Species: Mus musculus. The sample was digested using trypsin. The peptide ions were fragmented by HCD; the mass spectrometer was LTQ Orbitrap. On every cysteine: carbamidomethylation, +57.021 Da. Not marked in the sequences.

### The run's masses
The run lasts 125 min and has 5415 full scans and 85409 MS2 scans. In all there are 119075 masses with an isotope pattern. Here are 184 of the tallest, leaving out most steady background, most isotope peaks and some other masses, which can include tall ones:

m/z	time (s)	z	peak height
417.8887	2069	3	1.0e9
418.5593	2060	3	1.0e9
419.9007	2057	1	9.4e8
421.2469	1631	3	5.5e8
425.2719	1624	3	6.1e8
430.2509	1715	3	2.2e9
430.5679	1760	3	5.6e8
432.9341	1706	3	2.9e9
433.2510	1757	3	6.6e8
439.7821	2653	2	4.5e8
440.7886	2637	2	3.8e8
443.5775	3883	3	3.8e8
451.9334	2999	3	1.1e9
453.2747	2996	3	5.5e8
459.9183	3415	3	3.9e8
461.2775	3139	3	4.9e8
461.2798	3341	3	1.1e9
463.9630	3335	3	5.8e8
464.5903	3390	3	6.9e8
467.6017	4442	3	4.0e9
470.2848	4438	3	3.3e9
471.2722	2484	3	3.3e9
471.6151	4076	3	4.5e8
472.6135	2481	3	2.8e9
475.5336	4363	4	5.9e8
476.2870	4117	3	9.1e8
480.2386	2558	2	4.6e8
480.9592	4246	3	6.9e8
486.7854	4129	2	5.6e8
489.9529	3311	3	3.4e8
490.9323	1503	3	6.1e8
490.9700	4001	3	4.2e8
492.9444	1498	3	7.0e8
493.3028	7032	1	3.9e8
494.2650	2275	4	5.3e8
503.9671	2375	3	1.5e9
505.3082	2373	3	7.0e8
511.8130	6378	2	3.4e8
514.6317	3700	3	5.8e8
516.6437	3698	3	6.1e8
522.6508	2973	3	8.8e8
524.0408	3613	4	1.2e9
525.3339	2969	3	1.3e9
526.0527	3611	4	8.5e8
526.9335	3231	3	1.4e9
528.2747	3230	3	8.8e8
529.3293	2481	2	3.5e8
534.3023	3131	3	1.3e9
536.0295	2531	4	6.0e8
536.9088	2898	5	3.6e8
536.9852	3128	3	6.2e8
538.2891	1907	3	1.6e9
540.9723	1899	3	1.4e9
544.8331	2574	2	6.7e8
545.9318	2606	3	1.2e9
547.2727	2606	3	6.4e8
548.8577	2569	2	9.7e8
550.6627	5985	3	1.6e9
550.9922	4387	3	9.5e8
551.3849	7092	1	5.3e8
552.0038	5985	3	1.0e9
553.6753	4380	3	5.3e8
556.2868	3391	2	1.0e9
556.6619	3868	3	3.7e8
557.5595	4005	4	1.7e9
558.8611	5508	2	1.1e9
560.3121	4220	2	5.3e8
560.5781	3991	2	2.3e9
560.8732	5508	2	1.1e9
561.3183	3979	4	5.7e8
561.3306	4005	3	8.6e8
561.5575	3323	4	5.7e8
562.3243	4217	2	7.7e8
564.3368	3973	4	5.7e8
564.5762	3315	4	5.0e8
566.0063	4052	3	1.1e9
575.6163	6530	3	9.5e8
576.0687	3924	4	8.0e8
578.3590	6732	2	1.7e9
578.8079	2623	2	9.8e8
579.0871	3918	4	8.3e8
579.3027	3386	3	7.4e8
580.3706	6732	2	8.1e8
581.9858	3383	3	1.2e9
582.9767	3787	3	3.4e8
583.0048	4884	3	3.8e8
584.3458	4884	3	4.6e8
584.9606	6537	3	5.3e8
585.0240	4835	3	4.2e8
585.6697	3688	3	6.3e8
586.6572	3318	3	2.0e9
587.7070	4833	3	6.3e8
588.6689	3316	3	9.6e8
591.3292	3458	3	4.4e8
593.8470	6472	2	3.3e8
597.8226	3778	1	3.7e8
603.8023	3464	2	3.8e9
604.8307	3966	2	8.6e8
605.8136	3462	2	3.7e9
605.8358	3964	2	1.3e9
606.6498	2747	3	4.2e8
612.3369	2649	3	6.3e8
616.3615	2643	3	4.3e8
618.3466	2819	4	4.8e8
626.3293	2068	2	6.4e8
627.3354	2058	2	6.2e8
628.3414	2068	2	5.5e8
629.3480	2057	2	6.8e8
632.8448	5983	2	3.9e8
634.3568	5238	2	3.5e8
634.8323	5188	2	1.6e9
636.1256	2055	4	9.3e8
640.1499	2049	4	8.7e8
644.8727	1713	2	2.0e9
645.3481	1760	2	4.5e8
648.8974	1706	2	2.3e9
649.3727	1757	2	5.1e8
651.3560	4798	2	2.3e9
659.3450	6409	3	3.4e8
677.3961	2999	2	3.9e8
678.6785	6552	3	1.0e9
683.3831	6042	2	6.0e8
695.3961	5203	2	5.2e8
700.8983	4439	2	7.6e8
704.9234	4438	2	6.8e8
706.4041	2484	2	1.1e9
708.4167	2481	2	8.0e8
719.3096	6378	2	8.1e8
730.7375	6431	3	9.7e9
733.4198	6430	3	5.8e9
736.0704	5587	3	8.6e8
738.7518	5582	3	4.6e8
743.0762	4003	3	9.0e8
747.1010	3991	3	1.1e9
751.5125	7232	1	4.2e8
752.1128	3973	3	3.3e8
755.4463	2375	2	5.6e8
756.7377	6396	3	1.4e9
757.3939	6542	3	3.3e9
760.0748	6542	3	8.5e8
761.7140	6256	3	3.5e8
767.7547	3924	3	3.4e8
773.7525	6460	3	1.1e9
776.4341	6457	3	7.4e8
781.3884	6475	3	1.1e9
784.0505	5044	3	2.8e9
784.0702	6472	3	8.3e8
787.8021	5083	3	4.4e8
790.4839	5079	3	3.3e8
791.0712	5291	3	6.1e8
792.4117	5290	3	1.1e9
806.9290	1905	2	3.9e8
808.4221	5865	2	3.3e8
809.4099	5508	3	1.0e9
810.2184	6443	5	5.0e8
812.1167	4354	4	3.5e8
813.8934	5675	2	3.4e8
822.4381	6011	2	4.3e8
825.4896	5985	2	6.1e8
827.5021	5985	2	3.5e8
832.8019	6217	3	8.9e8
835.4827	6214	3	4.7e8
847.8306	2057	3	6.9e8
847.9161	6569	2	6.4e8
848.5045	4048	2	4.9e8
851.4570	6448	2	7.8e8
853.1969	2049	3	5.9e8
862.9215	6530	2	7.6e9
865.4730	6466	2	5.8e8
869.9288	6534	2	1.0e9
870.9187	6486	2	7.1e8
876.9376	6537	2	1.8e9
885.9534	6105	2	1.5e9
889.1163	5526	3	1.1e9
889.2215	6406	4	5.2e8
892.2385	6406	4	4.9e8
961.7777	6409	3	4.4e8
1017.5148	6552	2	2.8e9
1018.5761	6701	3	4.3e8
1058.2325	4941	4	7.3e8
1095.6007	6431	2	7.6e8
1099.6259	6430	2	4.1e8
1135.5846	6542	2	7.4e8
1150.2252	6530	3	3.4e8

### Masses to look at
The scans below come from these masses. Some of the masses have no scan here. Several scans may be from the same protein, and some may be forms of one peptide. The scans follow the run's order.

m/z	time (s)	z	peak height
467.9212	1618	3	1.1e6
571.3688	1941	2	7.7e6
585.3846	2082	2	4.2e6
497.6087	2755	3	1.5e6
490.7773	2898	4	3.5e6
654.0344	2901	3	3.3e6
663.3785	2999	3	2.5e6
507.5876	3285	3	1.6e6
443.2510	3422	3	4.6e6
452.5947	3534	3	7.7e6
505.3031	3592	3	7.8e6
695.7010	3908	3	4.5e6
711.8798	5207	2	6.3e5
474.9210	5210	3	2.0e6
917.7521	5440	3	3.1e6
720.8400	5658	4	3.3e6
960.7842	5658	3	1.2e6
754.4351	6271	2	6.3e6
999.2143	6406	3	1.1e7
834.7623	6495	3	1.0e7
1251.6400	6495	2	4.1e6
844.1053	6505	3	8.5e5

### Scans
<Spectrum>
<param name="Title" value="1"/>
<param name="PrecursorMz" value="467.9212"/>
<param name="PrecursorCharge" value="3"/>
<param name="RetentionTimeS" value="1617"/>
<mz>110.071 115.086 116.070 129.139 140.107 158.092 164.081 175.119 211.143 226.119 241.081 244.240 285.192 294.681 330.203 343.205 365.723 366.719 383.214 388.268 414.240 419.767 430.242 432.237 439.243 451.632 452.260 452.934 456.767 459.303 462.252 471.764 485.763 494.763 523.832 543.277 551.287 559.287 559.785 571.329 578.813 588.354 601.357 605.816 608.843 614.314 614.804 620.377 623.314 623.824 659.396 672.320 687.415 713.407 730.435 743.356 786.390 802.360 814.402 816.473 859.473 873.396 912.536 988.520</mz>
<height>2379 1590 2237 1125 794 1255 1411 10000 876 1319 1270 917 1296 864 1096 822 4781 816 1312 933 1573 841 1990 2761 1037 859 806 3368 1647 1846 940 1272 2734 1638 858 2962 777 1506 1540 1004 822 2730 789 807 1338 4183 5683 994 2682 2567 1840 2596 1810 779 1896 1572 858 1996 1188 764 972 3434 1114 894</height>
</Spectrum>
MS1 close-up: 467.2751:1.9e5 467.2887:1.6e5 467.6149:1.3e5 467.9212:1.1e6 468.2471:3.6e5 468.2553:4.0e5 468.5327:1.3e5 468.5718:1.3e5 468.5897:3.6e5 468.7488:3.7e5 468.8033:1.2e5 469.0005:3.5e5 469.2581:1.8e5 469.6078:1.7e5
Proposed sequence: K(me2)QEEEAAK(me2)WAR [0.90]
Source protein: GRB10-interacting GYF protein 2 (Gigyf2, Q6Y7W8)
Fragment ions:
a(1)	129.139
y(1)-17	158.092
y(1)	175.119
b(2)	285.192
y(4)^2+	294.681
y(5)^2+	330.203
y(6)^2+	365.723
b(3)	414.240
y(7)^2+	430.242
y(3)	432.237
b(8)^2+	485.763
y(8)^2+	494.763
b(4)	543.277
y(9)^2+	559.287
y(9)^2+ iso1	559.785
y(4)-17	571.329
y(4)	588.354
b(10)-17^2+	605.816
b(10)^2+	614.314
y(10)-17^2+	614.804
y(10)^2+	623.314
y(5)	659.396
b(5)	672.320
y(6)-17	713.407
y(6)	730.435
b(6)	743.356
b(7)	814.402
y(7)	859.473
y(8)	988.520

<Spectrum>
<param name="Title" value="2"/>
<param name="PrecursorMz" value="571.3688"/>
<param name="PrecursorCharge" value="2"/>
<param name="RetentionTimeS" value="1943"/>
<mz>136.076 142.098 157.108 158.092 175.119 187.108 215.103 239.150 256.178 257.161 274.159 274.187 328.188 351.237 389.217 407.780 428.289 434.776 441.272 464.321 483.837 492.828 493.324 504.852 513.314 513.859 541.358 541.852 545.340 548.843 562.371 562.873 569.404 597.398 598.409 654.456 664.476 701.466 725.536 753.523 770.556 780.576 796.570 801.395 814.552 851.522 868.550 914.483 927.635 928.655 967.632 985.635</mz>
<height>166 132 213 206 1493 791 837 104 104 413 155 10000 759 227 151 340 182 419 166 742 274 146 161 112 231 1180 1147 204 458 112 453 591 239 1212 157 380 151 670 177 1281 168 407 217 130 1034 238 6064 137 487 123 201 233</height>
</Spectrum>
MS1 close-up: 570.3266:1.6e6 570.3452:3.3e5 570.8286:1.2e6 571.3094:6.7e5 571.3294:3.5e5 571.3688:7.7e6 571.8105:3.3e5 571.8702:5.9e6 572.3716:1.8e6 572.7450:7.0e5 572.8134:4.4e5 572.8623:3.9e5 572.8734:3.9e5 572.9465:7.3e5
Proposed sequence: DVILK(me2)K(me2)DVR [0.90]
Source protein: Neural cell adhesion molecule 1 (Ncam1, P13595)
Fragment ions:
y(1)-18	157.108
y(1)-17	158.092
y(1)	175.119
a(2)	187.108
b(2)	215.103
y(2)-18	256.178
y(2)-17	257.161
y(2)	274.187
b(3)	328.188
y(5)^2+	351.237
y(3)	389.217
y(6)^2+	407.780
internal K(me2)K(me2)D	428.289
b(7)^2+	434.776
b(4)	441.272
y(7)^2+	464.321
y(8)-18^2+	504.852
y(8)^2+	513.859
y(4)	545.340
a(5)	569.404
b(5)	597.398
y(5)	701.466
b(6)	753.523
y(6)	814.552
b(7)-17	851.522
b(7)	868.550
y(7)	927.635

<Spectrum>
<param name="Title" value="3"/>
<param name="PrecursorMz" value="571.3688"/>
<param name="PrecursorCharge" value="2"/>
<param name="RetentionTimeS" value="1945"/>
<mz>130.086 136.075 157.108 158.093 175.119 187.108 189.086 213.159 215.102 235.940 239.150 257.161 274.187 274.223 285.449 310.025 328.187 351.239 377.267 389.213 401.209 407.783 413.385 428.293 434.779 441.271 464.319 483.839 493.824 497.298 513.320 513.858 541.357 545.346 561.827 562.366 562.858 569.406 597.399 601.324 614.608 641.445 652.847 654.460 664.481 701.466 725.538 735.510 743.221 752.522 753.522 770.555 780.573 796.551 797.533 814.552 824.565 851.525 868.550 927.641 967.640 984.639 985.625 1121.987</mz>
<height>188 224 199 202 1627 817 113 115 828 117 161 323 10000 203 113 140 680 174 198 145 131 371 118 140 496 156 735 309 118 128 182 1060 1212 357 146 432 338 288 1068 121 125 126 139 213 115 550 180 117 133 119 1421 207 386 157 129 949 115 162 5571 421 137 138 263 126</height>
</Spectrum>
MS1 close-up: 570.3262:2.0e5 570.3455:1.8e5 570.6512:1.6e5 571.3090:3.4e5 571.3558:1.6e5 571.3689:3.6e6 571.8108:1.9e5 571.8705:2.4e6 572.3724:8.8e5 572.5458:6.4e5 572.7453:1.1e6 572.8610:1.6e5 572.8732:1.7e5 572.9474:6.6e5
Same precursor as scan 2 and at about the same time. The peaks in common include scan 2's y(4), y(5), y(5)^2+, y(6), y(6)^2+, y(7), y(7)^2+ and y(8)^2+.
Proposed sequence: DVILK(me2)K(me2)DVR [0.90]
Source protein: Neural cell adhesion molecule 1 (Ncam1, P13595)
Fragment ions:
y(1)-18	157.108
y(1)-17	158.093
y(1)	175.119
a(2)	187.108
internal VI	213.159
b(2)	215.102
y(2)-17	257.161
y(2)	274.187
b(3)	328.187
y(5)^2+	351.239
b(6)^2+	377.267
y(3)	389.213
y(6)^2+	407.783
b(7)^2+	434.779
b(4)	441.271
y(7)^2+	464.319
y(8)^2+	513.858
y(4)	545.346
precursor-18^2+	562.366
precursor-17^2+	562.858
a(5)	569.406
b(5)	597.399
y(5)	701.466
b(6)-18	735.510
b(6)	753.522
y(6)-18	796.551
y(6)-17	797.533
y(6)	814.552
b(7)-17	851.525
b(7)	868.550
y(7)	927.641

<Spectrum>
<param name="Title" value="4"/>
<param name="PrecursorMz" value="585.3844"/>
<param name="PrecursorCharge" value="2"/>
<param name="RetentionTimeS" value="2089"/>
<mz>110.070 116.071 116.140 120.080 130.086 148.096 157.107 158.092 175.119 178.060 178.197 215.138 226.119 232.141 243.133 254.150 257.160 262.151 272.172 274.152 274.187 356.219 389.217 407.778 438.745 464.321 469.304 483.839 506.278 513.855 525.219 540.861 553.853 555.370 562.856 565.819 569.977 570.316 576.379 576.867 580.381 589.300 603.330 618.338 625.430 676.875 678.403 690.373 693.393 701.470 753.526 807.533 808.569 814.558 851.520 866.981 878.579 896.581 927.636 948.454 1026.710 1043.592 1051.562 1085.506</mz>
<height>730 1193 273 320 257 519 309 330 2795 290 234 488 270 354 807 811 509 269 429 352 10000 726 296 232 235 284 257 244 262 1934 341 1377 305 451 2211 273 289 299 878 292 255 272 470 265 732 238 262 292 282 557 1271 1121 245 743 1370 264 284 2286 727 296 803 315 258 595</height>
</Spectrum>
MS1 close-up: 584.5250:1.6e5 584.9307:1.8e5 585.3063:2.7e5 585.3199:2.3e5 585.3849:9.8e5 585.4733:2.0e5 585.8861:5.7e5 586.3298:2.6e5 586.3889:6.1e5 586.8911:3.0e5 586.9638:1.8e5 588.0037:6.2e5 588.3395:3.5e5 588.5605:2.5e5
Compared with scan 2, the neutral mass is about 28.03 Da heavier. Shared peaks include scan 2's y(2), y(3), y(5), y(6), y(6)^2+, y(7), y(7)^2+ and y(8)^2+. Shifted by that mass: that scan's b(2) to 243.133, b(3) to 356.219, b(4) to 469.304, b(5) to 625.430, b(7) to 896.581.
Proposed sequence: (me2)-DVILK(me2)K(me2)DVR [0.90]
Source protein: Neural cell adhesion molecule 1 (Ncam1, P13595)
Fragment ions:
a(1)	116.071
y(1)-18	157.107
y(1)-17	158.092
y(1)	175.119
a(2)	215.138
b(2)	243.133
y(2)-17	257.160
y(2)	274.187
b(3)	356.219
y(3)	389.217
y(6)^2+	407.778
y(7)^2+	464.321
b(4)	469.304
y(8)^2+	513.855
precursor-18^2+	576.379
precursor-17^2+	576.867
b(5)	625.430
y(5)	701.470
y(6)	814.558
b(7)-18	878.579
b(7)	896.581
y(7)	927.636
y(8)	1026.710

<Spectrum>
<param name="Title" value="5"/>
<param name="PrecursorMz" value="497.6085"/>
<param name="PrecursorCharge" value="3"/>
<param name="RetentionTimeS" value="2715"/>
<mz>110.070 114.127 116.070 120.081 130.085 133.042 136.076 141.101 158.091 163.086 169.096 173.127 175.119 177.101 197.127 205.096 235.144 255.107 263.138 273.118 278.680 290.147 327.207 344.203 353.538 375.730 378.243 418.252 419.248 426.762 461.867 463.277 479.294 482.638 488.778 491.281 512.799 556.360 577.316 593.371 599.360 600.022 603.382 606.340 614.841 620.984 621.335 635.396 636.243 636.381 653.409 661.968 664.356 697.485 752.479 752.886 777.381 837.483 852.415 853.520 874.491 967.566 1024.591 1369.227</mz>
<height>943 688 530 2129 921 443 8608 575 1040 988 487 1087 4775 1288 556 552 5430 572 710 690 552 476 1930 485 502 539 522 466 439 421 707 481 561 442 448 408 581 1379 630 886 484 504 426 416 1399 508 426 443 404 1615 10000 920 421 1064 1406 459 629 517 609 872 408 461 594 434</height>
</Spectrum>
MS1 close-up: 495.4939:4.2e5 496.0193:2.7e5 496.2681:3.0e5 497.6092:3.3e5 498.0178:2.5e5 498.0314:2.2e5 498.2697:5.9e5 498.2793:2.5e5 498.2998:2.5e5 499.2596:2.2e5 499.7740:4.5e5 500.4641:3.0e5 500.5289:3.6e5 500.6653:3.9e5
Proposed sequence: YVGFGNTVPPQK(me2)R [0.85]; or anything else [0.15]
Source protein: ADP-ribosylation factor GTPase-activating protein 1 (Arfgap1, Q9EPJ9)
Fragment ions:
F immonium	120.081
Y immonium	136.076
y(1)-17	158.091
y(1)	175.119
internal GF-28	177.101
internal VP	197.127
internal GF	205.096
a(2)	235.144
internal GNT-18	255.107
b(2)	263.138
internal GNT	273.118
y(4)^2+	278.680
y(5)^2+	327.207
internal PPQK(me2)	479.294
y(9)^2+	512.799
y(4)	556.360
y(11)^2+	614.841
y(5)-17	636.381
y(5)	653.409
y(6)	752.479
y(7)	853.520
y(8)	967.566
y(9)	1024.591

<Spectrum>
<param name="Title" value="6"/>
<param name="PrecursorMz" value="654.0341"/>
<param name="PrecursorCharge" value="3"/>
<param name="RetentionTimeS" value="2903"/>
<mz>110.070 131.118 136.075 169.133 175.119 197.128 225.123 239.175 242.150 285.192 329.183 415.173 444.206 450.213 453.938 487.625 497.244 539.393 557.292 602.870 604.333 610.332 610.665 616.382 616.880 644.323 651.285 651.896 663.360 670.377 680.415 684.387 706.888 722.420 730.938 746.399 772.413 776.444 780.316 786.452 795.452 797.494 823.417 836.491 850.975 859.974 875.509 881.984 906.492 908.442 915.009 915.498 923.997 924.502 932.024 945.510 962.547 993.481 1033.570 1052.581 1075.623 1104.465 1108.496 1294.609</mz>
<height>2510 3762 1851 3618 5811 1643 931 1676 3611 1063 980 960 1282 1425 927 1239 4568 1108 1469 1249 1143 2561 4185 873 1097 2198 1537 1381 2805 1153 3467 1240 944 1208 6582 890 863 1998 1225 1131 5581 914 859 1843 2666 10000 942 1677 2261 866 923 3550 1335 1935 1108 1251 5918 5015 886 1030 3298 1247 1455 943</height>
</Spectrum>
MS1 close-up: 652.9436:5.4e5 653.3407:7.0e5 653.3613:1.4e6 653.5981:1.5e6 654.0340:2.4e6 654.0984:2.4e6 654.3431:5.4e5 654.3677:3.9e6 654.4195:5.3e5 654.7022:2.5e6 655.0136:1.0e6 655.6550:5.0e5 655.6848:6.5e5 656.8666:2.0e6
Proposed sequence: LQEETGAK(me2)ISVLGK(me2)GSMR [0.90]
Source protein: KH domain-containing, RNA-binding, signal transduction-associated protein 1 (Khdrbs1, Q60749)
Fragment ions:
y(1)	175.119
b(2)-17	225.123
b(2)	242.150
internal GAK(me2)	285.192
y(4)	450.213
y(11)^2+	616.382
y(11)^2+ iso1	616.880
y(12)^2+	651.896
y(6)	663.360
y(13)^2+	680.415
y(14)-17^2+	722.420
y(14)^2+	730.938
y(7)	776.444
y(15)-18^2+	786.452
y(15)^2+	795.452
y(16)-18^2+	850.975
y(16)^2+	859.974
y(8)	875.509
y(17)-18^2+	915.009
y(17)-17^2+	915.498
y(17)^2+	923.997
y(17)^2+ iso1	924.502
y(9)-17	945.510
y(9)	962.547
y(10)	1075.623

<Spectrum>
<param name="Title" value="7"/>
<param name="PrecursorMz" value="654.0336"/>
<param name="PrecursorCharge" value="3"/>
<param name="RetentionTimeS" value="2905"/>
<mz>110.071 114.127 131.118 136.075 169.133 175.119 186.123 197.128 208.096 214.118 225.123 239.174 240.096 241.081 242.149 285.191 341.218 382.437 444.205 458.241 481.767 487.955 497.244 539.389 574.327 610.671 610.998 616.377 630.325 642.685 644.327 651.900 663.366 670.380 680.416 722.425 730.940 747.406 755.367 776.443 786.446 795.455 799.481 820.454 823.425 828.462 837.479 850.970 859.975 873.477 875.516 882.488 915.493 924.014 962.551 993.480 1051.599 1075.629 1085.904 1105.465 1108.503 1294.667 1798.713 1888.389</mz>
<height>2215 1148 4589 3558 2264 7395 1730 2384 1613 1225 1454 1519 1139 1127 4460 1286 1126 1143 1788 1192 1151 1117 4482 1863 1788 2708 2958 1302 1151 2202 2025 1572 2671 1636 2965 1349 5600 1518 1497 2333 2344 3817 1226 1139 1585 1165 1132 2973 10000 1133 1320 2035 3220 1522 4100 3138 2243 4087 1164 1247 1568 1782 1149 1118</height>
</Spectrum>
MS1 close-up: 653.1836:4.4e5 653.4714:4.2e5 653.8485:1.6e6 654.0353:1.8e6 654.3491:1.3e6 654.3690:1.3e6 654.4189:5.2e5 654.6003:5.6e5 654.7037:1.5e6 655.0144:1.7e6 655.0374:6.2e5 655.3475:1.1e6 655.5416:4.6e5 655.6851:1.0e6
The same precursor as scan 6 and at about the same time. The peaks in common include scan 6's y(10), y(11)^2+, y(12)^2+, y(13)^2+, y(14)^2+, y(15)^2+, y(16)^2+ and y(17)^2+.
Proposed sequence: LQEETGAK(me2)ISVLGK(me2)GSMR [0.90]
Source protein: KH domain-containing, RNA-binding, signal transduction-associated protein 1 (Khdrbs1, Q60749)
Fragment ions:
y(1)	175.119
b(2)-17	225.123
b(2)	242.149
internal GAK(me2)	285.191
y(9)^2+	481.767
y(11)^2+	616.377
y(12)^2+	651.900
y(6)	663.366
y(13)^2+	680.416
y(14)-17^2+	722.425
y(14)^2+	730.940
y(7)	776.443
y(15)-18^2+	786.446
y(15)^2+	795.455
y(16)-18^2+	850.970
y(16)^2+	859.975
y(8)	875.516
y(17)-17^2+	915.493
y(17)^2+	924.014
y(9)	962.551
y(10)	1075.629

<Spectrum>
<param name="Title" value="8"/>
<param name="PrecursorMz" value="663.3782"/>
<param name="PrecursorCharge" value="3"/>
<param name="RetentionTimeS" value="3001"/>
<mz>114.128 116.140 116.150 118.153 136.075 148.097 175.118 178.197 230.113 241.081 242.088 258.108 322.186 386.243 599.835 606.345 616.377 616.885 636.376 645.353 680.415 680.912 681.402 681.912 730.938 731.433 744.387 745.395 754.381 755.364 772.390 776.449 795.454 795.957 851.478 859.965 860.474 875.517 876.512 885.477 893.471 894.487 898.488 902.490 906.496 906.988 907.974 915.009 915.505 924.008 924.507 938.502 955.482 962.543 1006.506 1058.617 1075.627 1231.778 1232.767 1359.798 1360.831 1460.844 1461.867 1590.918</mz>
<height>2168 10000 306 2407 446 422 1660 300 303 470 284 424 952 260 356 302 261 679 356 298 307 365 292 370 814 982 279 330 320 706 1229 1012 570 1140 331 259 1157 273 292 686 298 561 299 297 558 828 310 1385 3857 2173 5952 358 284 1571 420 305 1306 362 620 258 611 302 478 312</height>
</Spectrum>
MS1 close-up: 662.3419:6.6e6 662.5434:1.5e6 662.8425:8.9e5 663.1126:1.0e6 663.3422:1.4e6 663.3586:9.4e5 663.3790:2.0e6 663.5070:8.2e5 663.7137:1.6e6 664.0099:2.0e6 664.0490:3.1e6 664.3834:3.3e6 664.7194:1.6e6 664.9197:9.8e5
Compared with scan 6, this peptide measures about 28.03 Da heavier. The peaks in common include that scan's y(9), y(10), y(11)^2+, y(13)^2+, y(14)^2+, y(15)^2+, y(16)^2+ and y(17)^2+.
Proposed sequence: (me2)-LQEETGAK(me2)ISVLGK(me2)GSMR [0.90]
Source protein: KH domain-containing, RNA-binding, signal transduction-associated protein 1 (Khdrbs1, Q60749)
Fragment ions:
a(1)	114.128
y(1)	175.118
internal TGA	230.113
y(5)	606.345
y(11)^2+	616.377
y(6)-18	645.353
y(13)^2+	680.415
y(13)^2+ iso1	680.912
y(14)^2+	730.938
y(7)	776.449
y(15)^2+	795.454
y(16)-17^2+	851.478
y(16)^2+	859.965
y(8)	875.517
b(17)-18^2+	898.488
y(17)-18^2+	915.009
y(17)-17^2+	915.505
y(17)^2+	924.008
y(9)	962.543
y(10)-17	1058.617
y(10)	1075.627
y(11)	1231.778
y(13)	1359.798
y(14)	1460.844

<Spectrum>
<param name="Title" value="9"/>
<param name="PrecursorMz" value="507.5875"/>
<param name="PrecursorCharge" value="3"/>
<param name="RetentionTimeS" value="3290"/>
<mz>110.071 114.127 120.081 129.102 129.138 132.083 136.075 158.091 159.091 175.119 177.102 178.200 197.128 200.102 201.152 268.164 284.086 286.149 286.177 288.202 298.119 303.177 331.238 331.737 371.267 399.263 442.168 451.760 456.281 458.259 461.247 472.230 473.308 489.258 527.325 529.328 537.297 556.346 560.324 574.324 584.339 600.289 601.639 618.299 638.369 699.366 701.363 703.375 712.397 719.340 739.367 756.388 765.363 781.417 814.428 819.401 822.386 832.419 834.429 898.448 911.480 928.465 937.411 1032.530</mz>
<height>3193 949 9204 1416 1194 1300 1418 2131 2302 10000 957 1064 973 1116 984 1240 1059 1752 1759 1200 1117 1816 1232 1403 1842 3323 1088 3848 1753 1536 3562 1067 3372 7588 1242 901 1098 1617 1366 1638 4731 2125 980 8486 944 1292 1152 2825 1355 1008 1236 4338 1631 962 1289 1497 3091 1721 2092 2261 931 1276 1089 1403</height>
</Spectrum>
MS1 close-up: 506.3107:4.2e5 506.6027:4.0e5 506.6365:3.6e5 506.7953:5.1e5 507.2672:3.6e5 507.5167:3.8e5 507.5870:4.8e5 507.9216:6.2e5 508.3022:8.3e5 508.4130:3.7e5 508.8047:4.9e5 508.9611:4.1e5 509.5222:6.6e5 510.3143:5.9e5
Proposed sequence: K(me2)EIGQDGFEWQR [0.75]; or anything else [0.25]
Source protein: Isoform 4 of Microtubule-associated protein 4 (Map4, P27546-4) (or a close relative), if the peptide is right
Fragment ions:
F immonium	120.081
a(1)	129.138
y(1)-17	158.091
W immonium	159.091
y(1)	175.119
b(2)-18	268.164
y(2)-17	286.149
b(2)	286.177
y(2)	303.177
a(3)	371.267
b(3)	399.263
b(4)	456.281
y(3)-17	472.230
y(3)	489.258
a(5)	556.346
b(5)	584.339
y(4)-18	600.289
y(4)	618.299
b(6)	699.366
b(7)-17	739.367
b(7)	756.388
y(5)	765.363
y(6)	822.386
y(7)	937.411

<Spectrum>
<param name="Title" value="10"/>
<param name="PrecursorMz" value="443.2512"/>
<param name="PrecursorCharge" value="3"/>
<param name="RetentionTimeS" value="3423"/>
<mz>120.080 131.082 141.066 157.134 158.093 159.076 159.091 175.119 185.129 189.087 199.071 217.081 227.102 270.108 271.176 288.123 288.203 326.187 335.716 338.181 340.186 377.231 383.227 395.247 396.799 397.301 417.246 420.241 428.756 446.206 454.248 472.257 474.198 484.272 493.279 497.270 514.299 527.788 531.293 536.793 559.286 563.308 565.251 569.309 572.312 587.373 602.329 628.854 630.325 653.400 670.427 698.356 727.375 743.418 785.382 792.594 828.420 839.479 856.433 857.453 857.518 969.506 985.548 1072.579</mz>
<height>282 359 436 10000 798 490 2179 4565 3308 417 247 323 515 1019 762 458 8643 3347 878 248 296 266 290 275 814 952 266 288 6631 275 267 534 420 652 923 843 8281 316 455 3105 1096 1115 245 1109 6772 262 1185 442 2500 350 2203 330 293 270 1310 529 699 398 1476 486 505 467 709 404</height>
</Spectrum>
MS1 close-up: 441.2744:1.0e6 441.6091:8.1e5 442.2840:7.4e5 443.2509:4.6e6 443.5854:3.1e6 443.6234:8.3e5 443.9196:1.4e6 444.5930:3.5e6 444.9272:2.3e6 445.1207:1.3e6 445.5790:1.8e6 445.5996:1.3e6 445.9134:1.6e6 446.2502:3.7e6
Proposed sequence: ALASEWK(me2)PEIR [0.90]
Source protein: Neural cell adhesion molecule 1 (Ncam1, P13595)
Fragment ions:
internal AS-28	131.082
internal AS-18	141.066
a(2)	157.134
y(1)-17	158.093
internal AS	159.076
W immonium	159.091
y(1)	175.119
b(2)	185.129
internal SE-28	189.087
internal SE-18	199.071
internal SE	217.081
internal PE	227.102
y(2)-17	271.176
y(2)	288.203
y(5)^2+	335.716
internal PEI	340.186
internal K(me2)PE	383.227
y(3)	417.246
y(6)-17^2+	420.241
y(6)^2+	428.756
internal EWK(me2)-18	454.248
internal EWK(me2)	472.257
internal ASEW	474.198
y(7)-18^2+	484.272
y(7)^2+	493.279
y(4)-17	497.270
y(4)	514.299
y(8)-18^2+	527.788
y(8)^2+	536.793
internal SEWK(me2)	559.286
y(9)-18^2+	563.308
internal EWK(me2)P	569.309
y(9)^2+	572.312
y(10)^2+	628.854
y(5)-17	653.400
y(5)	670.427
y(6)-17	839.479
y(7)	985.548
y(8)	1072.579

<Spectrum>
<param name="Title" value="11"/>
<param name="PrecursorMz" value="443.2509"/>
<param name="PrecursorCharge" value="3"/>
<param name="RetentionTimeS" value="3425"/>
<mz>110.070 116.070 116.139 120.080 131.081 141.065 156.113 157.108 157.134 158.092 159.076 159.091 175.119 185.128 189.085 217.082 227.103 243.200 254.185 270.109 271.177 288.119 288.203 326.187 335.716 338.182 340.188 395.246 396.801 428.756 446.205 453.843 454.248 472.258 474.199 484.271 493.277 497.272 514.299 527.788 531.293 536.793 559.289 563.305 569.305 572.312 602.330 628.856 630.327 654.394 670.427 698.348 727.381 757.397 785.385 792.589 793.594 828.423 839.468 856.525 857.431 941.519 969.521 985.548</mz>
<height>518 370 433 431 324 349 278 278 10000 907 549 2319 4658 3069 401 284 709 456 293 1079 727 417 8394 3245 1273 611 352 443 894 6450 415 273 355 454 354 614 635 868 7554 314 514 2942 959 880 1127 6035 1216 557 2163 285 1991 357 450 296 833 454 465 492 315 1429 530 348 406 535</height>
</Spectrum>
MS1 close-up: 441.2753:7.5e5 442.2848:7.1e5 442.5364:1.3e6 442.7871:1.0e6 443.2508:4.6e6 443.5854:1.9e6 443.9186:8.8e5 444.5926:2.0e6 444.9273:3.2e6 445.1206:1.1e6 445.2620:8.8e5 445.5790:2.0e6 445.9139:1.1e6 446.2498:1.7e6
The same precursor as scan 10 and at about the same time. Shared peaks include scan 10's y(5), y(5)^2+, y(6)^2+, y(7), y(7)^2+, y(8)^2+, y(9)^2+ and y(10)^2+.
Proposed sequence: ALASEWK(me2)PEIR [0.90]
Source protein: Neural cell adhesion molecule 1 (Ncam1, P13595)
Fragment ions:
internal AS-28	131.081
internal AS-18	141.065
y(1)-18	157.108
a(2)	157.134
y(1)-17	158.092
internal AS	159.076
W immonium	159.091
y(1)	175.119
b(2)	185.128
internal SE-28	189.085
internal SE	217.082
internal PE	227.103
internal K(me2)P	254.185
internal ASE-18	270.109
y(2)-17	271.177
internal ASE	288.119
y(2)	288.203
y(5)^2+	335.716
internal PEI	340.188
y(6)^2+	428.756
internal EWK(me2)-18	454.248
internal EWK(me2)	472.258
internal ASEW	474.199
y(7)-18^2+	484.271
y(7)^2+	493.277
y(4)-17	497.272
y(4)	514.299
y(8)-18^2+	527.788
y(8)^2+	536.793
internal SEWK(me2)	559.289
y(9)-18^2+	563.305
internal EWK(me2)P	569.305
y(9)^2+	572.312
y(10)^2+	628.856
y(5)	670.427
y(7)	985.548

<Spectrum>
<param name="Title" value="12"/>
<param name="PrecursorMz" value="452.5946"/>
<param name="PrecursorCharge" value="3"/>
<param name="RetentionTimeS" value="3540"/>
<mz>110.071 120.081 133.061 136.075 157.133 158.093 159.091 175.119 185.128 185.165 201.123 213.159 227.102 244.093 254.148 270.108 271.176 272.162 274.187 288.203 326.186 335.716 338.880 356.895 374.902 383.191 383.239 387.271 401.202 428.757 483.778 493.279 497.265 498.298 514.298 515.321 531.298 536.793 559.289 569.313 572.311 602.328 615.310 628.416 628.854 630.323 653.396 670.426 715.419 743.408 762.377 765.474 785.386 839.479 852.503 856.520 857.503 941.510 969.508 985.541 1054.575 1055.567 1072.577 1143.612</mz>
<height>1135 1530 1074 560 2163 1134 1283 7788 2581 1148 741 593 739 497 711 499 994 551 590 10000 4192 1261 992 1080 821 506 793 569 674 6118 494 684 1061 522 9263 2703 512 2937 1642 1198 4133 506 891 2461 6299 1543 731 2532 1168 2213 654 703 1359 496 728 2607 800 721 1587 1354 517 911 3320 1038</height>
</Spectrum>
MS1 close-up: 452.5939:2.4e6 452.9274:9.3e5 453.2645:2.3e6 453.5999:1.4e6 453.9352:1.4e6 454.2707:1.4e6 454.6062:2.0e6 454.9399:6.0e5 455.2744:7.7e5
Relative to scan 10, the neutral mass is about 28.03 Da heavier. Shared peaks include that scan's y(5)^2+, y(6)^2+, y(7), y(7)^2+, y(8), y(8)^2+, y(9)^2+ and y(10)^2+. Moved by the same mass: scan 10's b(2) to 213.159.
Proposed sequence: (me2)-ALASEWK(me2)PEIR [0.90]
Source protein: Neural cell adhesion molecule 1 (Ncam1, P13595)
Fragment ions:
internal LA-28	157.133
y(1)-17	158.093
W immonium	159.091
y(1)	175.119
internal LA	185.128
a(2)	185.165
b(2)	213.159
internal PE	227.102
internal LAS-18	254.148
y(2)-17	271.176
internal LAS	272.162
y(2)	288.203
y(5)^2+	335.716
internal LASE	401.202
y(6)^2+	428.757
y(7)^2+	493.279
y(4)	514.298
y(8)^2+	536.793
internal SEWK(me2)	559.289
internal EWK(me2)P	569.313
y(9)^2+	572.311
y(10)^2+	628.854
y(5)-17	653.396
y(5)	670.426
y(6)-17	839.479
y(7)	985.541
y(8)-18	1054.575
y(8)	1072.577
y(9)	1143.612

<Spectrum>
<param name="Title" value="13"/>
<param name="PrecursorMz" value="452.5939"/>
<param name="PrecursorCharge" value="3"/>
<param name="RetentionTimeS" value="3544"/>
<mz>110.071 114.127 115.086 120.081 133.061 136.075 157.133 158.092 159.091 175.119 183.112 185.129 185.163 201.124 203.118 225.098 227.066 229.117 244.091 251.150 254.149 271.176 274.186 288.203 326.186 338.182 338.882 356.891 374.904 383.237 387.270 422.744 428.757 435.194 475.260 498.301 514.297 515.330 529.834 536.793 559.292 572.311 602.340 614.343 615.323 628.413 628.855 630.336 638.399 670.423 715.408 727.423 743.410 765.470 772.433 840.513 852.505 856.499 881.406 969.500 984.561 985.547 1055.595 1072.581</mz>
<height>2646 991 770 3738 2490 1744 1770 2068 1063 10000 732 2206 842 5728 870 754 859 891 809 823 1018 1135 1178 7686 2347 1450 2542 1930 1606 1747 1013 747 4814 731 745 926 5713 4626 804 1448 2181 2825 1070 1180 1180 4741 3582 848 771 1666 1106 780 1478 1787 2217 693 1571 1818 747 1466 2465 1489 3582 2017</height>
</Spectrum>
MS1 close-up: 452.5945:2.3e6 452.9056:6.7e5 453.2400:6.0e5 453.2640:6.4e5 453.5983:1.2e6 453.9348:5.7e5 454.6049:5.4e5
Same precursor as scan 12 and at about the same time. Shared peaks include scan 12's y(4), y(5), y(6)^2+, y(7), y(8), y(8)^2+, y(9)^2+ and y(10)^2+.
Proposed sequence: (me2)-ALASEWK(me2)PEIR [0.90]
Source protein: Neural cell adhesion molecule 1 (Ncam1, P13595)
Fragment ions:
y(1)-17	158.092
W immonium	159.091
y(1)	175.119
a(2)	185.163
y(2)-17	271.176
y(2)	288.203
y(6)^2+	428.757
y(4)	514.297
y(8)^2+	536.793
internal SEWK(me2)	559.292
y(9)^2+	572.311
y(10)^2+	628.855
y(5)	670.423
y(6)	856.499
y(7)	985.547
y(8)	1072.581

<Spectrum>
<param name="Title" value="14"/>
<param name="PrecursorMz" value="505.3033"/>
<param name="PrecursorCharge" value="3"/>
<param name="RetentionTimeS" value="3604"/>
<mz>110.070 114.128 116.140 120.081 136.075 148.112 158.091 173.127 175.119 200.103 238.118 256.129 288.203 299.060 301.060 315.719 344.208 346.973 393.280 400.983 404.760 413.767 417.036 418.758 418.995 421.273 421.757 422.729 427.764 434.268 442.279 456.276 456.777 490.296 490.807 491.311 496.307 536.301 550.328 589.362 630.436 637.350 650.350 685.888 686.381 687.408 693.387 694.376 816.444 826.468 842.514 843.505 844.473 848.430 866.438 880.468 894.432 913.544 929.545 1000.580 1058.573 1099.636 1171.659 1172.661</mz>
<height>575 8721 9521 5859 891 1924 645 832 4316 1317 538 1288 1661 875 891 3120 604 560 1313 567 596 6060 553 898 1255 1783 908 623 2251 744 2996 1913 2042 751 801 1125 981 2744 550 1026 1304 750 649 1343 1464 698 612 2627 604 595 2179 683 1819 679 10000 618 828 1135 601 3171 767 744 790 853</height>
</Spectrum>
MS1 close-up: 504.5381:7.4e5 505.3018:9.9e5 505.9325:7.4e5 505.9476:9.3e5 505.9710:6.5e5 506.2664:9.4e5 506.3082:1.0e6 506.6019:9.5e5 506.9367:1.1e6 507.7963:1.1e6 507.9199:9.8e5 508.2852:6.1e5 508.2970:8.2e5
Proposed sequence: (me2)-LATTVSAPDLK(me2)SVR [0.40]; or anything else [0.60]
Source protein: Isoform 4 of Microtubule-associated protein 4 (Map4, P27546-4) (or a close relative), if the peptide is right
Fragment ions:
a(1)	114.128
y(1)-17	158.091
y(1)	175.119
internal SAP-18	238.118
internal SAP	256.129
y(5)^2+	315.719
y(7)^2+	421.757
b(5)-18	496.307
y(10)^2+	550.328
y(5)	630.436
y(7)	842.514
y(8)	913.544
y(9)	1000.580
y(10)	1099.636

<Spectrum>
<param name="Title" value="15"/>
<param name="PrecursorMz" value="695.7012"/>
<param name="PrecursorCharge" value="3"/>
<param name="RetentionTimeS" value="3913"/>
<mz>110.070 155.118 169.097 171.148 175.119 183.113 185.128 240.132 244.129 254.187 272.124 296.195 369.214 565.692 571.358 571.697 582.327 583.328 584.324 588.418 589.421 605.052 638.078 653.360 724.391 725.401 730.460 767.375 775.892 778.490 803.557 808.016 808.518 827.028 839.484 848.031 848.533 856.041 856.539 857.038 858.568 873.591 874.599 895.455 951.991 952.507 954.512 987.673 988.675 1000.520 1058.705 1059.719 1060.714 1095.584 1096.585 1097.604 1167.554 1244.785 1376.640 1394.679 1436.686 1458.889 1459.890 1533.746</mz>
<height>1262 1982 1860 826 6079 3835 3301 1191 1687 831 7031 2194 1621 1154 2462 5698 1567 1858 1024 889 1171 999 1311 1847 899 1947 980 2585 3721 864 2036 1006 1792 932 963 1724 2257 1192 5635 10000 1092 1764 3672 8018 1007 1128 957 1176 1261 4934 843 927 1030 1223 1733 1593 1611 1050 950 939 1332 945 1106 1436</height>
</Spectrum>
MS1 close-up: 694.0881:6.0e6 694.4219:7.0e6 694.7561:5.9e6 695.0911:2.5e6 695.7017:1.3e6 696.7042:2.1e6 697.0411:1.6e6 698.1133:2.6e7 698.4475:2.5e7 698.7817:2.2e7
Proposed sequence: (me2)-GPLPAAPPTAPERQPSWER [0.40]; or anything else [0.60]
Source protein: Reticulon-4 (Rtn4, Q99P72), if the peptide is right
Fragment ions:
a(2)	155.118
y(1)	175.119
b(2)	183.113
internal PAA	240.132
b(3)	296.195
y(13)-17^2+	767.375
y(13)^2+	775.892
y(16)^2+	895.455
y(17)^2+	951.991
y(18)^2+	1000.520
y(9)-17	1167.554
y(12)-17	1436.686
y(13)-17	1533.746

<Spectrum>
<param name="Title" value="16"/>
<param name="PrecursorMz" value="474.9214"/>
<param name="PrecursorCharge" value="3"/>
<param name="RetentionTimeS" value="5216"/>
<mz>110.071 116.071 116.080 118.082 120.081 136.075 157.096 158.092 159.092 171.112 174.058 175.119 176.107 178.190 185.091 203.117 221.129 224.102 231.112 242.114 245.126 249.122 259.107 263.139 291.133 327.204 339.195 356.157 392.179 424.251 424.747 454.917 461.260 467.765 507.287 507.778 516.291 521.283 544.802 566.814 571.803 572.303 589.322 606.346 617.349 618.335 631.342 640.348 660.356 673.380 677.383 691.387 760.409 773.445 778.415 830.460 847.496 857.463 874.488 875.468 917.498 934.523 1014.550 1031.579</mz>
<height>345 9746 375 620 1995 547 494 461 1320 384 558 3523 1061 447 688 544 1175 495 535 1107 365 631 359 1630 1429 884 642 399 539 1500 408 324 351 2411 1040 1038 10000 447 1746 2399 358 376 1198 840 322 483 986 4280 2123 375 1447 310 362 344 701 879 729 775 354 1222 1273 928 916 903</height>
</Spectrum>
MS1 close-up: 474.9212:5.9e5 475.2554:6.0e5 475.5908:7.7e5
Proposed sequence: (me2)-DFTPSGIAGAFRR [0.90]
Source protein: ATP synthase F(0) complex subunit f, mitochondrial (Atp5mf, P56135)
Fragment ions:
a(1)	116.071
F immonium	120.081
internal PS-28	157.096
y(1)-17	158.092
internal GI	171.112
y(1)	175.119
internal PS	185.091
internal FT-28	221.129
internal PSG-18	224.102
internal FT-18	231.112
internal PSG	242.114
internal FT	249.122
a(2)	263.139
b(2)	291.133
y(6)^2+	339.195
b(3)	392.179
y(8)^2+	424.251
y(3)-17	461.260
y(9)^2+	467.765
y(10)-18^2+	507.287
y(10)-17^2+	507.778
y(10)^2+	516.291
y(11)^2+	566.814
y(5)-17	589.322
y(5)	606.346
y(12)-18^2+	631.342
y(12)^2+	640.348
y(6)-17	660.356
y(6)	677.383
y(7)-17	773.445
y(8)-17	830.460
y(8)	847.496
y(9)-17	917.498
y(9)	934.523
y(10)-17	1014.550
y(10)	1031.579

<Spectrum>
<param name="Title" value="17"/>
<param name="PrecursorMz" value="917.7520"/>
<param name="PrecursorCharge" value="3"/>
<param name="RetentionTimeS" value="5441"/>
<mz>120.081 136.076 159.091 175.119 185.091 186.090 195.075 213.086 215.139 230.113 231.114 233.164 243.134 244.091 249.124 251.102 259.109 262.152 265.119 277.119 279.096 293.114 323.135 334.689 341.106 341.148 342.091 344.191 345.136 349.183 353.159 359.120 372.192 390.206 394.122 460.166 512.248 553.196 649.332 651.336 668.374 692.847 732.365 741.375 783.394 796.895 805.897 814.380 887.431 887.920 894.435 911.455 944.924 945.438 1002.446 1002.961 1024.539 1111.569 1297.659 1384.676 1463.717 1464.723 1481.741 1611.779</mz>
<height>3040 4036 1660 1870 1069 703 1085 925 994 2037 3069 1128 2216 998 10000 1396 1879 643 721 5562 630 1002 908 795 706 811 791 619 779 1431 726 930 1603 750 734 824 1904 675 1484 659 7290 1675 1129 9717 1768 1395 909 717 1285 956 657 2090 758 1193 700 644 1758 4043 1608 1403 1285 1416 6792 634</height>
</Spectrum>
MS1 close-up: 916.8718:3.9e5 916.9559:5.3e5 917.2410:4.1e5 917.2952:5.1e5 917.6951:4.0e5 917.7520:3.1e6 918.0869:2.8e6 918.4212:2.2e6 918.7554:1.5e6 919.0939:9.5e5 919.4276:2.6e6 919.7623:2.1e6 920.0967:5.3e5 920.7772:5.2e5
Proposed sequence: EFLETQDDYEPSWSLQDK(me2)YSSR [0.90]
Source protein: ADP-ribosylation factor GTPase-activating protein 1 (Arfgap1, Q9EPJ9)
Fragment ions:
F immonium	120.081
Y immonium	136.076
W immonium	159.091
y(1)	175.119
internal PS	185.091
internal LE-28	215.139
internal TQ	230.113
internal LE	243.134
internal QD	244.091
a(2)	249.124
internal YS	251.102
b(2)-18	259.109
y(2)	262.152
internal YE-28	265.119
b(2)	277.119
internal DY	279.096
internal YE	293.114
y(5)^2+	334.689
y(3)	349.183
internal QDD	359.120
b(3)-18	372.192
b(3)	390.206
internal DDY	394.122
internal TQDD	460.166
y(4)	512.248
y(10)^2+	649.332
y(5)-17	651.336
y(5)	668.374
y(11)^2+	692.847
y(12)-18^2+	732.365
y(12)^2+	741.375
y(6)	783.394
y(13)-18^2+	796.895
y(13)^2+	805.897
y(14)^2+	887.431
y(7)-17	894.435
y(7)	911.455
y(15)^2+	944.924
y(16)^2+	1002.446
y(8)	1024.539
y(9)	1111.569
y(10)	1297.659
y(11)	1384.676
y(12)-18	1463.717
y(12)-17	1464.723
y(12)	1481.741

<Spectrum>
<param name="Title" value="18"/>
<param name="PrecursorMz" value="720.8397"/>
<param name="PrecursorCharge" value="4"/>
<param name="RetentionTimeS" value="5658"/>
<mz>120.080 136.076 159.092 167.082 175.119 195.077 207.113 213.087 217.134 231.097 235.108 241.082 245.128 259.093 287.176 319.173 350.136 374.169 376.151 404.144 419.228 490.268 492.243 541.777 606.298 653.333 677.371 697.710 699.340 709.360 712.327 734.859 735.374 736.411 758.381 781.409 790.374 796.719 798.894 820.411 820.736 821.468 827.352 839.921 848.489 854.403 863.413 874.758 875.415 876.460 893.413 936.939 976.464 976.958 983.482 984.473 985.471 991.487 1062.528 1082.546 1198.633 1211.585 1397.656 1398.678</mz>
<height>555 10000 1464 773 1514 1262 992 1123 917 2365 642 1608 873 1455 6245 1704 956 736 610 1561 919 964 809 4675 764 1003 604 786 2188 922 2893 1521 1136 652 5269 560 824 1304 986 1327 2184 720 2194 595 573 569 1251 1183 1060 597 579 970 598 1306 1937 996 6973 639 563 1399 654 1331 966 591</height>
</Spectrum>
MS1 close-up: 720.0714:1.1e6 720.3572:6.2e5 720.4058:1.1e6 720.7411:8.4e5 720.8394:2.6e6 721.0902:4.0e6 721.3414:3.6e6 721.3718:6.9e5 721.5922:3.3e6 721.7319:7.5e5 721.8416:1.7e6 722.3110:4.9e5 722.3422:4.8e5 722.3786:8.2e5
Proposed sequence: EEYADFK(me2)PFEQAWEVK(me2)DTYEGSR [0.85]; or anything else [0.15]
Source protein: Reticulon-4 (Rtn4, Q99P72)
Fragment ions:
F immonium	120.080
Y immonium	136.076
W immonium	159.092
y(1)	175.119
internal YA-28	207.113
a(2)	231.097
internal YA	235.108
b(2)-18	241.082
y(2)-17	245.128
b(2)	259.093
y(3)	319.173
internal YAD	350.136
internal PFE	374.169
b(3)-18	404.144
internal DFK(me2)	419.228
internal ADFK(me2)	490.268
y(8)^2+	492.243
y(9)^2+	541.777
y(10)^2+	606.298
y(11)^2+	699.340
y(17)^3+	709.360
y(6)	712.327
y(12)^2+	734.859
y(18)^3+	758.381
y(13)-17^2+	790.374
y(19)^3+	796.719
y(13)^2+	798.894
y(20)^3+	820.411
y(7)	827.352
y(14)-18^2+	854.403
y(14)^2+	863.413
y(21)^3+	874.758
b(7)-18	893.413
y(15)^2+	936.939
y(16)-18^2+	976.464
y(16)-17^2+	976.958
y(8)	983.482
y(16)^2+	985.471
y(9)	1082.546
y(10)	1211.585
y(11)	1397.656

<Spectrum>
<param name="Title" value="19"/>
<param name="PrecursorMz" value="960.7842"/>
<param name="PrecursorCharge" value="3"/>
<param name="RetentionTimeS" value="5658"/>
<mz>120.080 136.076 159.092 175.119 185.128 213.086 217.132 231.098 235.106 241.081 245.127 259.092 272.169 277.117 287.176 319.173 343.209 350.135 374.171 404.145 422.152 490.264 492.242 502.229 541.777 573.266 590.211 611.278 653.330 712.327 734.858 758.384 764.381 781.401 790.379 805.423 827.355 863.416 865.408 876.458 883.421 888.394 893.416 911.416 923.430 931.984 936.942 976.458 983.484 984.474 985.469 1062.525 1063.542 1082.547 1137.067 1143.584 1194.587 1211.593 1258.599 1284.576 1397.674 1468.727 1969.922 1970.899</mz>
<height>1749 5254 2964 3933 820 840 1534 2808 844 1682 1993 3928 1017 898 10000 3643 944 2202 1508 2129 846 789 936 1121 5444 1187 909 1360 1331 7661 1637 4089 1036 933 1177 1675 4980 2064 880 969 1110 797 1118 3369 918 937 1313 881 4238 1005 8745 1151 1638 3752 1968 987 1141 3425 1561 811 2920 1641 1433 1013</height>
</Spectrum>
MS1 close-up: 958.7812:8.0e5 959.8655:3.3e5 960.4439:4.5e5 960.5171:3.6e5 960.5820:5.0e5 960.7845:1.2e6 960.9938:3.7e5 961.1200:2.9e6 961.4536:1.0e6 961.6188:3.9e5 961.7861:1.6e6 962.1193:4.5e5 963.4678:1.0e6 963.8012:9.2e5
Same neutral mass as scan 18, in a different charge state and at about the same time. The peaks in common include scan 18's y(9), y(9)^2+, y(10), y(11), y(12)^2+, y(14)^2+, y(15)^2+ and y(16)^2+.
Proposed sequence: EEYADFK(me2)PFEQAWEVK(me2)DTYEGSR [0.90]
Source protein: Reticulon-4 (Rtn4, Q99P72)
Fragment ions:
F immonium	120.080
Y immonium	136.076
W immonium	159.092
y(1)	175.119
a(2)	231.098
internal YA	235.106
b(2)-18	241.081
y(2)-17	245.127
b(2)	259.092
internal FE	277.117
y(3)	319.173
internal YAD	350.135
internal PFE	374.171
b(3)-18	404.145
b(3)	422.152
internal ADFK(me2)	490.264
y(8)^2+	492.242
internal PFEQ	502.229
y(9)^2+	541.777
internal PFEQA	573.266
b(5)-18	590.211
y(5)	611.278
y(6)	712.327
y(12)^2+	734.858
y(13)-17^2+	790.379
y(7)	827.355
y(14)^2+	863.416
a(7)	883.421
b(7)-18	893.416
b(7)	911.416
y(15)^2+	936.942
y(16)-18^2+	976.458
y(8)	983.484
y(16)^2+	985.469
y(17)^2+	1063.542
y(9)	1082.547
y(18)^2+	1137.067
y(19)^2+	1194.587
y(10)	1211.593
b(10)	1284.576
y(11)	1397.674
y(12)	1468.727
y(16)	1969.922

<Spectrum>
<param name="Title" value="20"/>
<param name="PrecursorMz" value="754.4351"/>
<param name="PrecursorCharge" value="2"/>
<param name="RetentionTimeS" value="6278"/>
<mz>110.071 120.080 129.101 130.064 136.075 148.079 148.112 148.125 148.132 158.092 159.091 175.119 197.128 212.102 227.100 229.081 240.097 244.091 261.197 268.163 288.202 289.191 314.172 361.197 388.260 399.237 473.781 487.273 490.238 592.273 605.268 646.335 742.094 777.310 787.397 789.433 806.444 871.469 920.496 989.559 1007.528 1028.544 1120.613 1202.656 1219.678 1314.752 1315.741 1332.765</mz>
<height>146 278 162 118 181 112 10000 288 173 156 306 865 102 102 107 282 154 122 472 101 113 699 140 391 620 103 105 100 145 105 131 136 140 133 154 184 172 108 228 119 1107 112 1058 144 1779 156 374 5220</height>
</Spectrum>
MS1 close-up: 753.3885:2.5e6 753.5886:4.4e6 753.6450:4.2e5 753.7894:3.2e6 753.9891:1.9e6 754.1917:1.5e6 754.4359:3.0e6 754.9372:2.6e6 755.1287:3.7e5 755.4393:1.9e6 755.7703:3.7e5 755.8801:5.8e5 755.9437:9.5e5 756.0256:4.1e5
Proposed sequence: (me2)-FIVLSNNYLQIR [0.90]
Source protein: Neural cell adhesion molecule 1 (Ncam1, P13595)
Fragment ions:
F immonium	120.080
Y immonium	136.075
a(1)	148.112
y(1)-17	158.092
y(1)	175.119
a(2)	261.197
y(2)	288.202
b(2)	289.191
b(3)	388.260
y(3)-17	399.237
y(6)-17	789.433
y(7)	920.496
y(8)	1007.528
y(9)	1120.613
b(10)-18	1202.656
y(10)	1219.678
y(11)-18	1314.752
b(11)-18	1315.741
y(11)	1332.765

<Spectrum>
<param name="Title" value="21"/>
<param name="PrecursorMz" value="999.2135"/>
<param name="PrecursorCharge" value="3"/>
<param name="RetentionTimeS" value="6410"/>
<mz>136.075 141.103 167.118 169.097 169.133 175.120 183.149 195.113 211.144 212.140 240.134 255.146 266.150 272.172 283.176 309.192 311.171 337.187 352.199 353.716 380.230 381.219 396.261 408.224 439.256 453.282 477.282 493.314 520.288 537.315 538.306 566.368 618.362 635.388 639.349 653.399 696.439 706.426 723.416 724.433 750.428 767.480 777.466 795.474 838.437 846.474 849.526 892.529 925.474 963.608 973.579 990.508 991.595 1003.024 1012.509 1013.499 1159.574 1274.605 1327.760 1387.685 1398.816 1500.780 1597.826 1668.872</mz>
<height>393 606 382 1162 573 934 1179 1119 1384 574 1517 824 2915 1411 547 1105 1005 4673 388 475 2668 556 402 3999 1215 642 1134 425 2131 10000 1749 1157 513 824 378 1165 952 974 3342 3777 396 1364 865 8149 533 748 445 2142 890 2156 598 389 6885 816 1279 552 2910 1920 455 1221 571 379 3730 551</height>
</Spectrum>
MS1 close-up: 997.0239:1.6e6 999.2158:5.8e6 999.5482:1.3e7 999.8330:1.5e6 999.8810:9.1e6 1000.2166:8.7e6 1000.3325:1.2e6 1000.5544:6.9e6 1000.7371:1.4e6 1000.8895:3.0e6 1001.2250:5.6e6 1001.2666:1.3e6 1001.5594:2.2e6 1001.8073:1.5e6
Proposed sequence: K(me2)PAAGLSAAPVPPAAAPLLDFSSDSVPPAPR [0.80]; or (me2)-KPAAGLSAAPVPPAAAPLLDFSSDSVPPAPR [0.05]; or anything else [0.15]
Positional isomers that this scan does not fully resolve.
Source protein: Reticulon-4 (Rtn4, Q99P72)
Fragment ions (first sequence):
internal PA-28	141.103
internal PP-28	167.118
internal PA	169.097
y(1)	175.120
internal PL-28	183.149
internal PP	195.113
internal PL	211.144
internal PAA	240.134
y(2)-17	255.146
internal PPA	266.150
y(2)	272.172
internal PAAA	311.171
internal PPAA	337.187
b(8)-18^2+	353.716
b(4)	396.261
internal PPAAA	408.224
internal PLLD	439.256
b(5)	453.282
y(5)-17	520.288
y(5)	537.315
b(6)	566.368
b(7)-18	635.388
b(7)	653.399
a(8)	696.439
b(8)-18	706.426
y(7)	723.416
b(8)	724.433
a(9)	767.480
b(9)-18	777.466
b(9)	795.474
y(8)	838.437
b(10)	892.529
y(9)	925.474
b(11)-18	973.579
b(11)	991.595
y(20)^2+	1003.024
y(10)	1012.509
y(11)	1159.574
y(12)	1274.605
y(13)	1387.685
b(16)	1398.816
y(14)	1500.780
y(15)	1597.826
y(16)	1668.872

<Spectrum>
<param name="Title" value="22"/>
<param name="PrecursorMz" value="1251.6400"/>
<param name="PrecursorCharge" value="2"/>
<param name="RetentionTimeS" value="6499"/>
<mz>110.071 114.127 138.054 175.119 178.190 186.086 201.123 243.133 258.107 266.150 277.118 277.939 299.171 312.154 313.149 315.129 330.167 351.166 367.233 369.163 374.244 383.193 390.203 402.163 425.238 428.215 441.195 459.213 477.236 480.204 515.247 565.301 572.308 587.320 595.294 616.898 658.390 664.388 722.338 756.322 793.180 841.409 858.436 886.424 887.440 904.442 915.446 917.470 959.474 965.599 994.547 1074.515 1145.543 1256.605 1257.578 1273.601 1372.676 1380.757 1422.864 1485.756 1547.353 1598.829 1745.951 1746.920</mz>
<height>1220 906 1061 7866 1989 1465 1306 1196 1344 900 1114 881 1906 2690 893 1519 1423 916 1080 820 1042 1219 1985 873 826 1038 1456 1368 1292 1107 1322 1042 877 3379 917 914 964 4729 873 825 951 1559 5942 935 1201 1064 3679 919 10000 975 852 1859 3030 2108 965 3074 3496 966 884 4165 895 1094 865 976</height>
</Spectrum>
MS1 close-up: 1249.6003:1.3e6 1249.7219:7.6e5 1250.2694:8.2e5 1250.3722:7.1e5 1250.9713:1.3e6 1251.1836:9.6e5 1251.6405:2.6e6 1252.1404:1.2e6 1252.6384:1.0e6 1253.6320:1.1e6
Proposed sequence: IGQESLEFILVQADTPSSPSIDR [0.99]
Source protein: Neural cell adhesion molecule 1 (Ncam1, P13595)
Fragment ions:
y(1)	175.119
internal GQ	186.086
internal SL	201.123
internal LE	243.133
internal QE	258.107
internal EF	277.118
b(3)	299.171
internal ESL-18	312.154
internal GQE	315.129
internal ESL	330.167
internal FIL	374.244
internal LEF	390.203
internal GQES	402.163
b(4)	428.215
internal SLEF	477.236
b(5)	515.247
y(5)	587.320
y(8)-17	841.409
y(8)	858.436
b(8)-18	886.424
b(8)	904.442
y(9)	959.474
y(10)	1074.515
y(11)	1145.543
y(12)	1273.601
y(13)	1372.676
y(14)	1485.756
y(15)	1598.829

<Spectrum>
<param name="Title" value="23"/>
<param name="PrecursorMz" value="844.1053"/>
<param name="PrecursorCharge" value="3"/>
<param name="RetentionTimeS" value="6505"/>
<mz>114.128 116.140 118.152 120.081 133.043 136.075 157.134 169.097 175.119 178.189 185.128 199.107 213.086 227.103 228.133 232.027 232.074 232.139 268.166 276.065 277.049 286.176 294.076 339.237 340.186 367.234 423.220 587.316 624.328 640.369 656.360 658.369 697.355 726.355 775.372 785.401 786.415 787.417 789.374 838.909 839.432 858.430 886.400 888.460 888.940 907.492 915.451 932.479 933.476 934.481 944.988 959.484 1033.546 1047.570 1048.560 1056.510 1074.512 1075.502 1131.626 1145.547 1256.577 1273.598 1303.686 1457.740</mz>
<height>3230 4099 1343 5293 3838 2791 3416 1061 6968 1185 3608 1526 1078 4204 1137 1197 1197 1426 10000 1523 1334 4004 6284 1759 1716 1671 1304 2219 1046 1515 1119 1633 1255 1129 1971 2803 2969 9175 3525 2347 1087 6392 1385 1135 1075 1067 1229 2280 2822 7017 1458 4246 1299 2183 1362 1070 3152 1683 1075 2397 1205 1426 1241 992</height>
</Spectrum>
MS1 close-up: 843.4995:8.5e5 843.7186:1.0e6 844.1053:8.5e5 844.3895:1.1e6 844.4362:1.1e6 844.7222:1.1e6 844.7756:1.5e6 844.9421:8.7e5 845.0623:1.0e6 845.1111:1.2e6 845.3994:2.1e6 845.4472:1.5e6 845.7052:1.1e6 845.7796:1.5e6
Proposed sequence: IGQE(me)SLE(me)FILVQADTPSSPSIDR [0.30]; or anything else [0.70]
Source protein: Neural cell adhesion molecule 1 (Ncam1, P13595), if the peptide is right
Fragment ions:
F immonium	120.081
y(1)	175.119
y(5)	587.316
b(6)-18	624.328
b(7)	785.401
y(8)	858.430
b(8)-17	915.451
b(8)	932.479
y(17)^2+	944.988
y(9)	959.484
y(10)-18	1056.510
y(10)	1074.512
y(11)	1145.547
y(12)-17	1256.577
y(12)	1273.598

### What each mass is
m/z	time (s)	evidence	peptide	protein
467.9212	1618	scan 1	K(me2)QEEEAAK(me2)WAR	Gigyf2
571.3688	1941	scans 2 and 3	DVILK(me2)K(me2)DVR	Ncam1
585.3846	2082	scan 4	(me2)-DVILK(me2)K(me2)DVR	Ncam1
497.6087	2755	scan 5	YVGFGNTVPPQK(me2)R	Arfgap1
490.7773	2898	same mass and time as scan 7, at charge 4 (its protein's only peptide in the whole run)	LQEETGAK(me2)ISVLGK(me2)GSMR	Khdrbs1 (rests on one peptide)
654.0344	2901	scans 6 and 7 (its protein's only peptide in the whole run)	LQEETGAK(me2)ISVLGK(me2)GSMR	Khdrbs1 (rests on one peptide)
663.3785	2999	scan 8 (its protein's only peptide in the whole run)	(me2)-LQEETGAK(me2)ISVLGK(me2)GSMR	Khdrbs1 (rests on one peptide)
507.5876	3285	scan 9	K(me2)EIGQDGFEWQR (uncertain)	Map4 (or a close relative), if the peptide is right
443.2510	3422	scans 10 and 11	ALASEWK(me2)PEIR	Ncam1
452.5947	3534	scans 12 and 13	(me2)-ALASEWK(me2)PEIR	Ncam1
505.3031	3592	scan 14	(me2)-LATTVSAPDLK(me2)SVR (only a guess)	Map4 (or a close relative), if the peptide is right
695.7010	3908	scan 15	(me2)-GPLPAAPPTAPERQPSWER (only a guess)	Rtn4, if the peptide is right
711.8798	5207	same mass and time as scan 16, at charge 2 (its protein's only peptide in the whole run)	(me2)-DFTPSGIAGAFRR	Atp5mf (rests on one peptide)
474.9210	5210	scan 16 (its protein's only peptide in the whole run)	(me2)-DFTPSGIAGAFRR	Atp5mf (rests on one peptide)
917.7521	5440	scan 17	EFLETQDDYEPSWSLQDK(me2)YSSR	Arfgap1
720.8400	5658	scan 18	EEYADFK(me2)PFEQAWEVK(me2)DTYEGSR	Rtn4
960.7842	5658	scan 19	EEYADFK(me2)PFEQAWEVK(me2)DTYEGSR	Rtn4
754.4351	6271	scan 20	(me2)-FIVLSNNYLQIR	Ncam1
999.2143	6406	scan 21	K(me2)PAAGLSAAPVPPAAAPLLDFSSDSVPPAPR (site uncertain)	Rtn4
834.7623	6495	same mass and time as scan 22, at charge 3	IGQESLEFILVQADTPSSPSIDR	Ncam1
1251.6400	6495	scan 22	IGQESLEFILVQADTPSSPSIDR	Ncam1
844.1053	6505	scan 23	IGQE(me)SLE(me)FILVQADTPSSPSIDR (only a guess)	Ncam1, if the peptide is right

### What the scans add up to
- Scans 2, 3, 4, 10, 11, 12, 13, 20 and 22: 4 peptides of Neural cell adhesion molecule 1 (Ncam1, P13595). These scans cover residues 157-177, 486-508 and 641-651 of its 1115 residues. Scan 23 may belong here too.
- Scans 5 and 17: 2 peptides of ADP-ribosylation factor GTPase-activating protein 1 (Arfgap1, Q9EPJ9). These scans cover residues 85-106 and 183-195 of its 414 residues.
- Scans 18, 19 and 21: 2 peptides of Reticulon-4 (Rtn4, Q99P72). These scans cover residues 59-89 and 365-387 of its 1162 residues. Scan 15 may belong here too.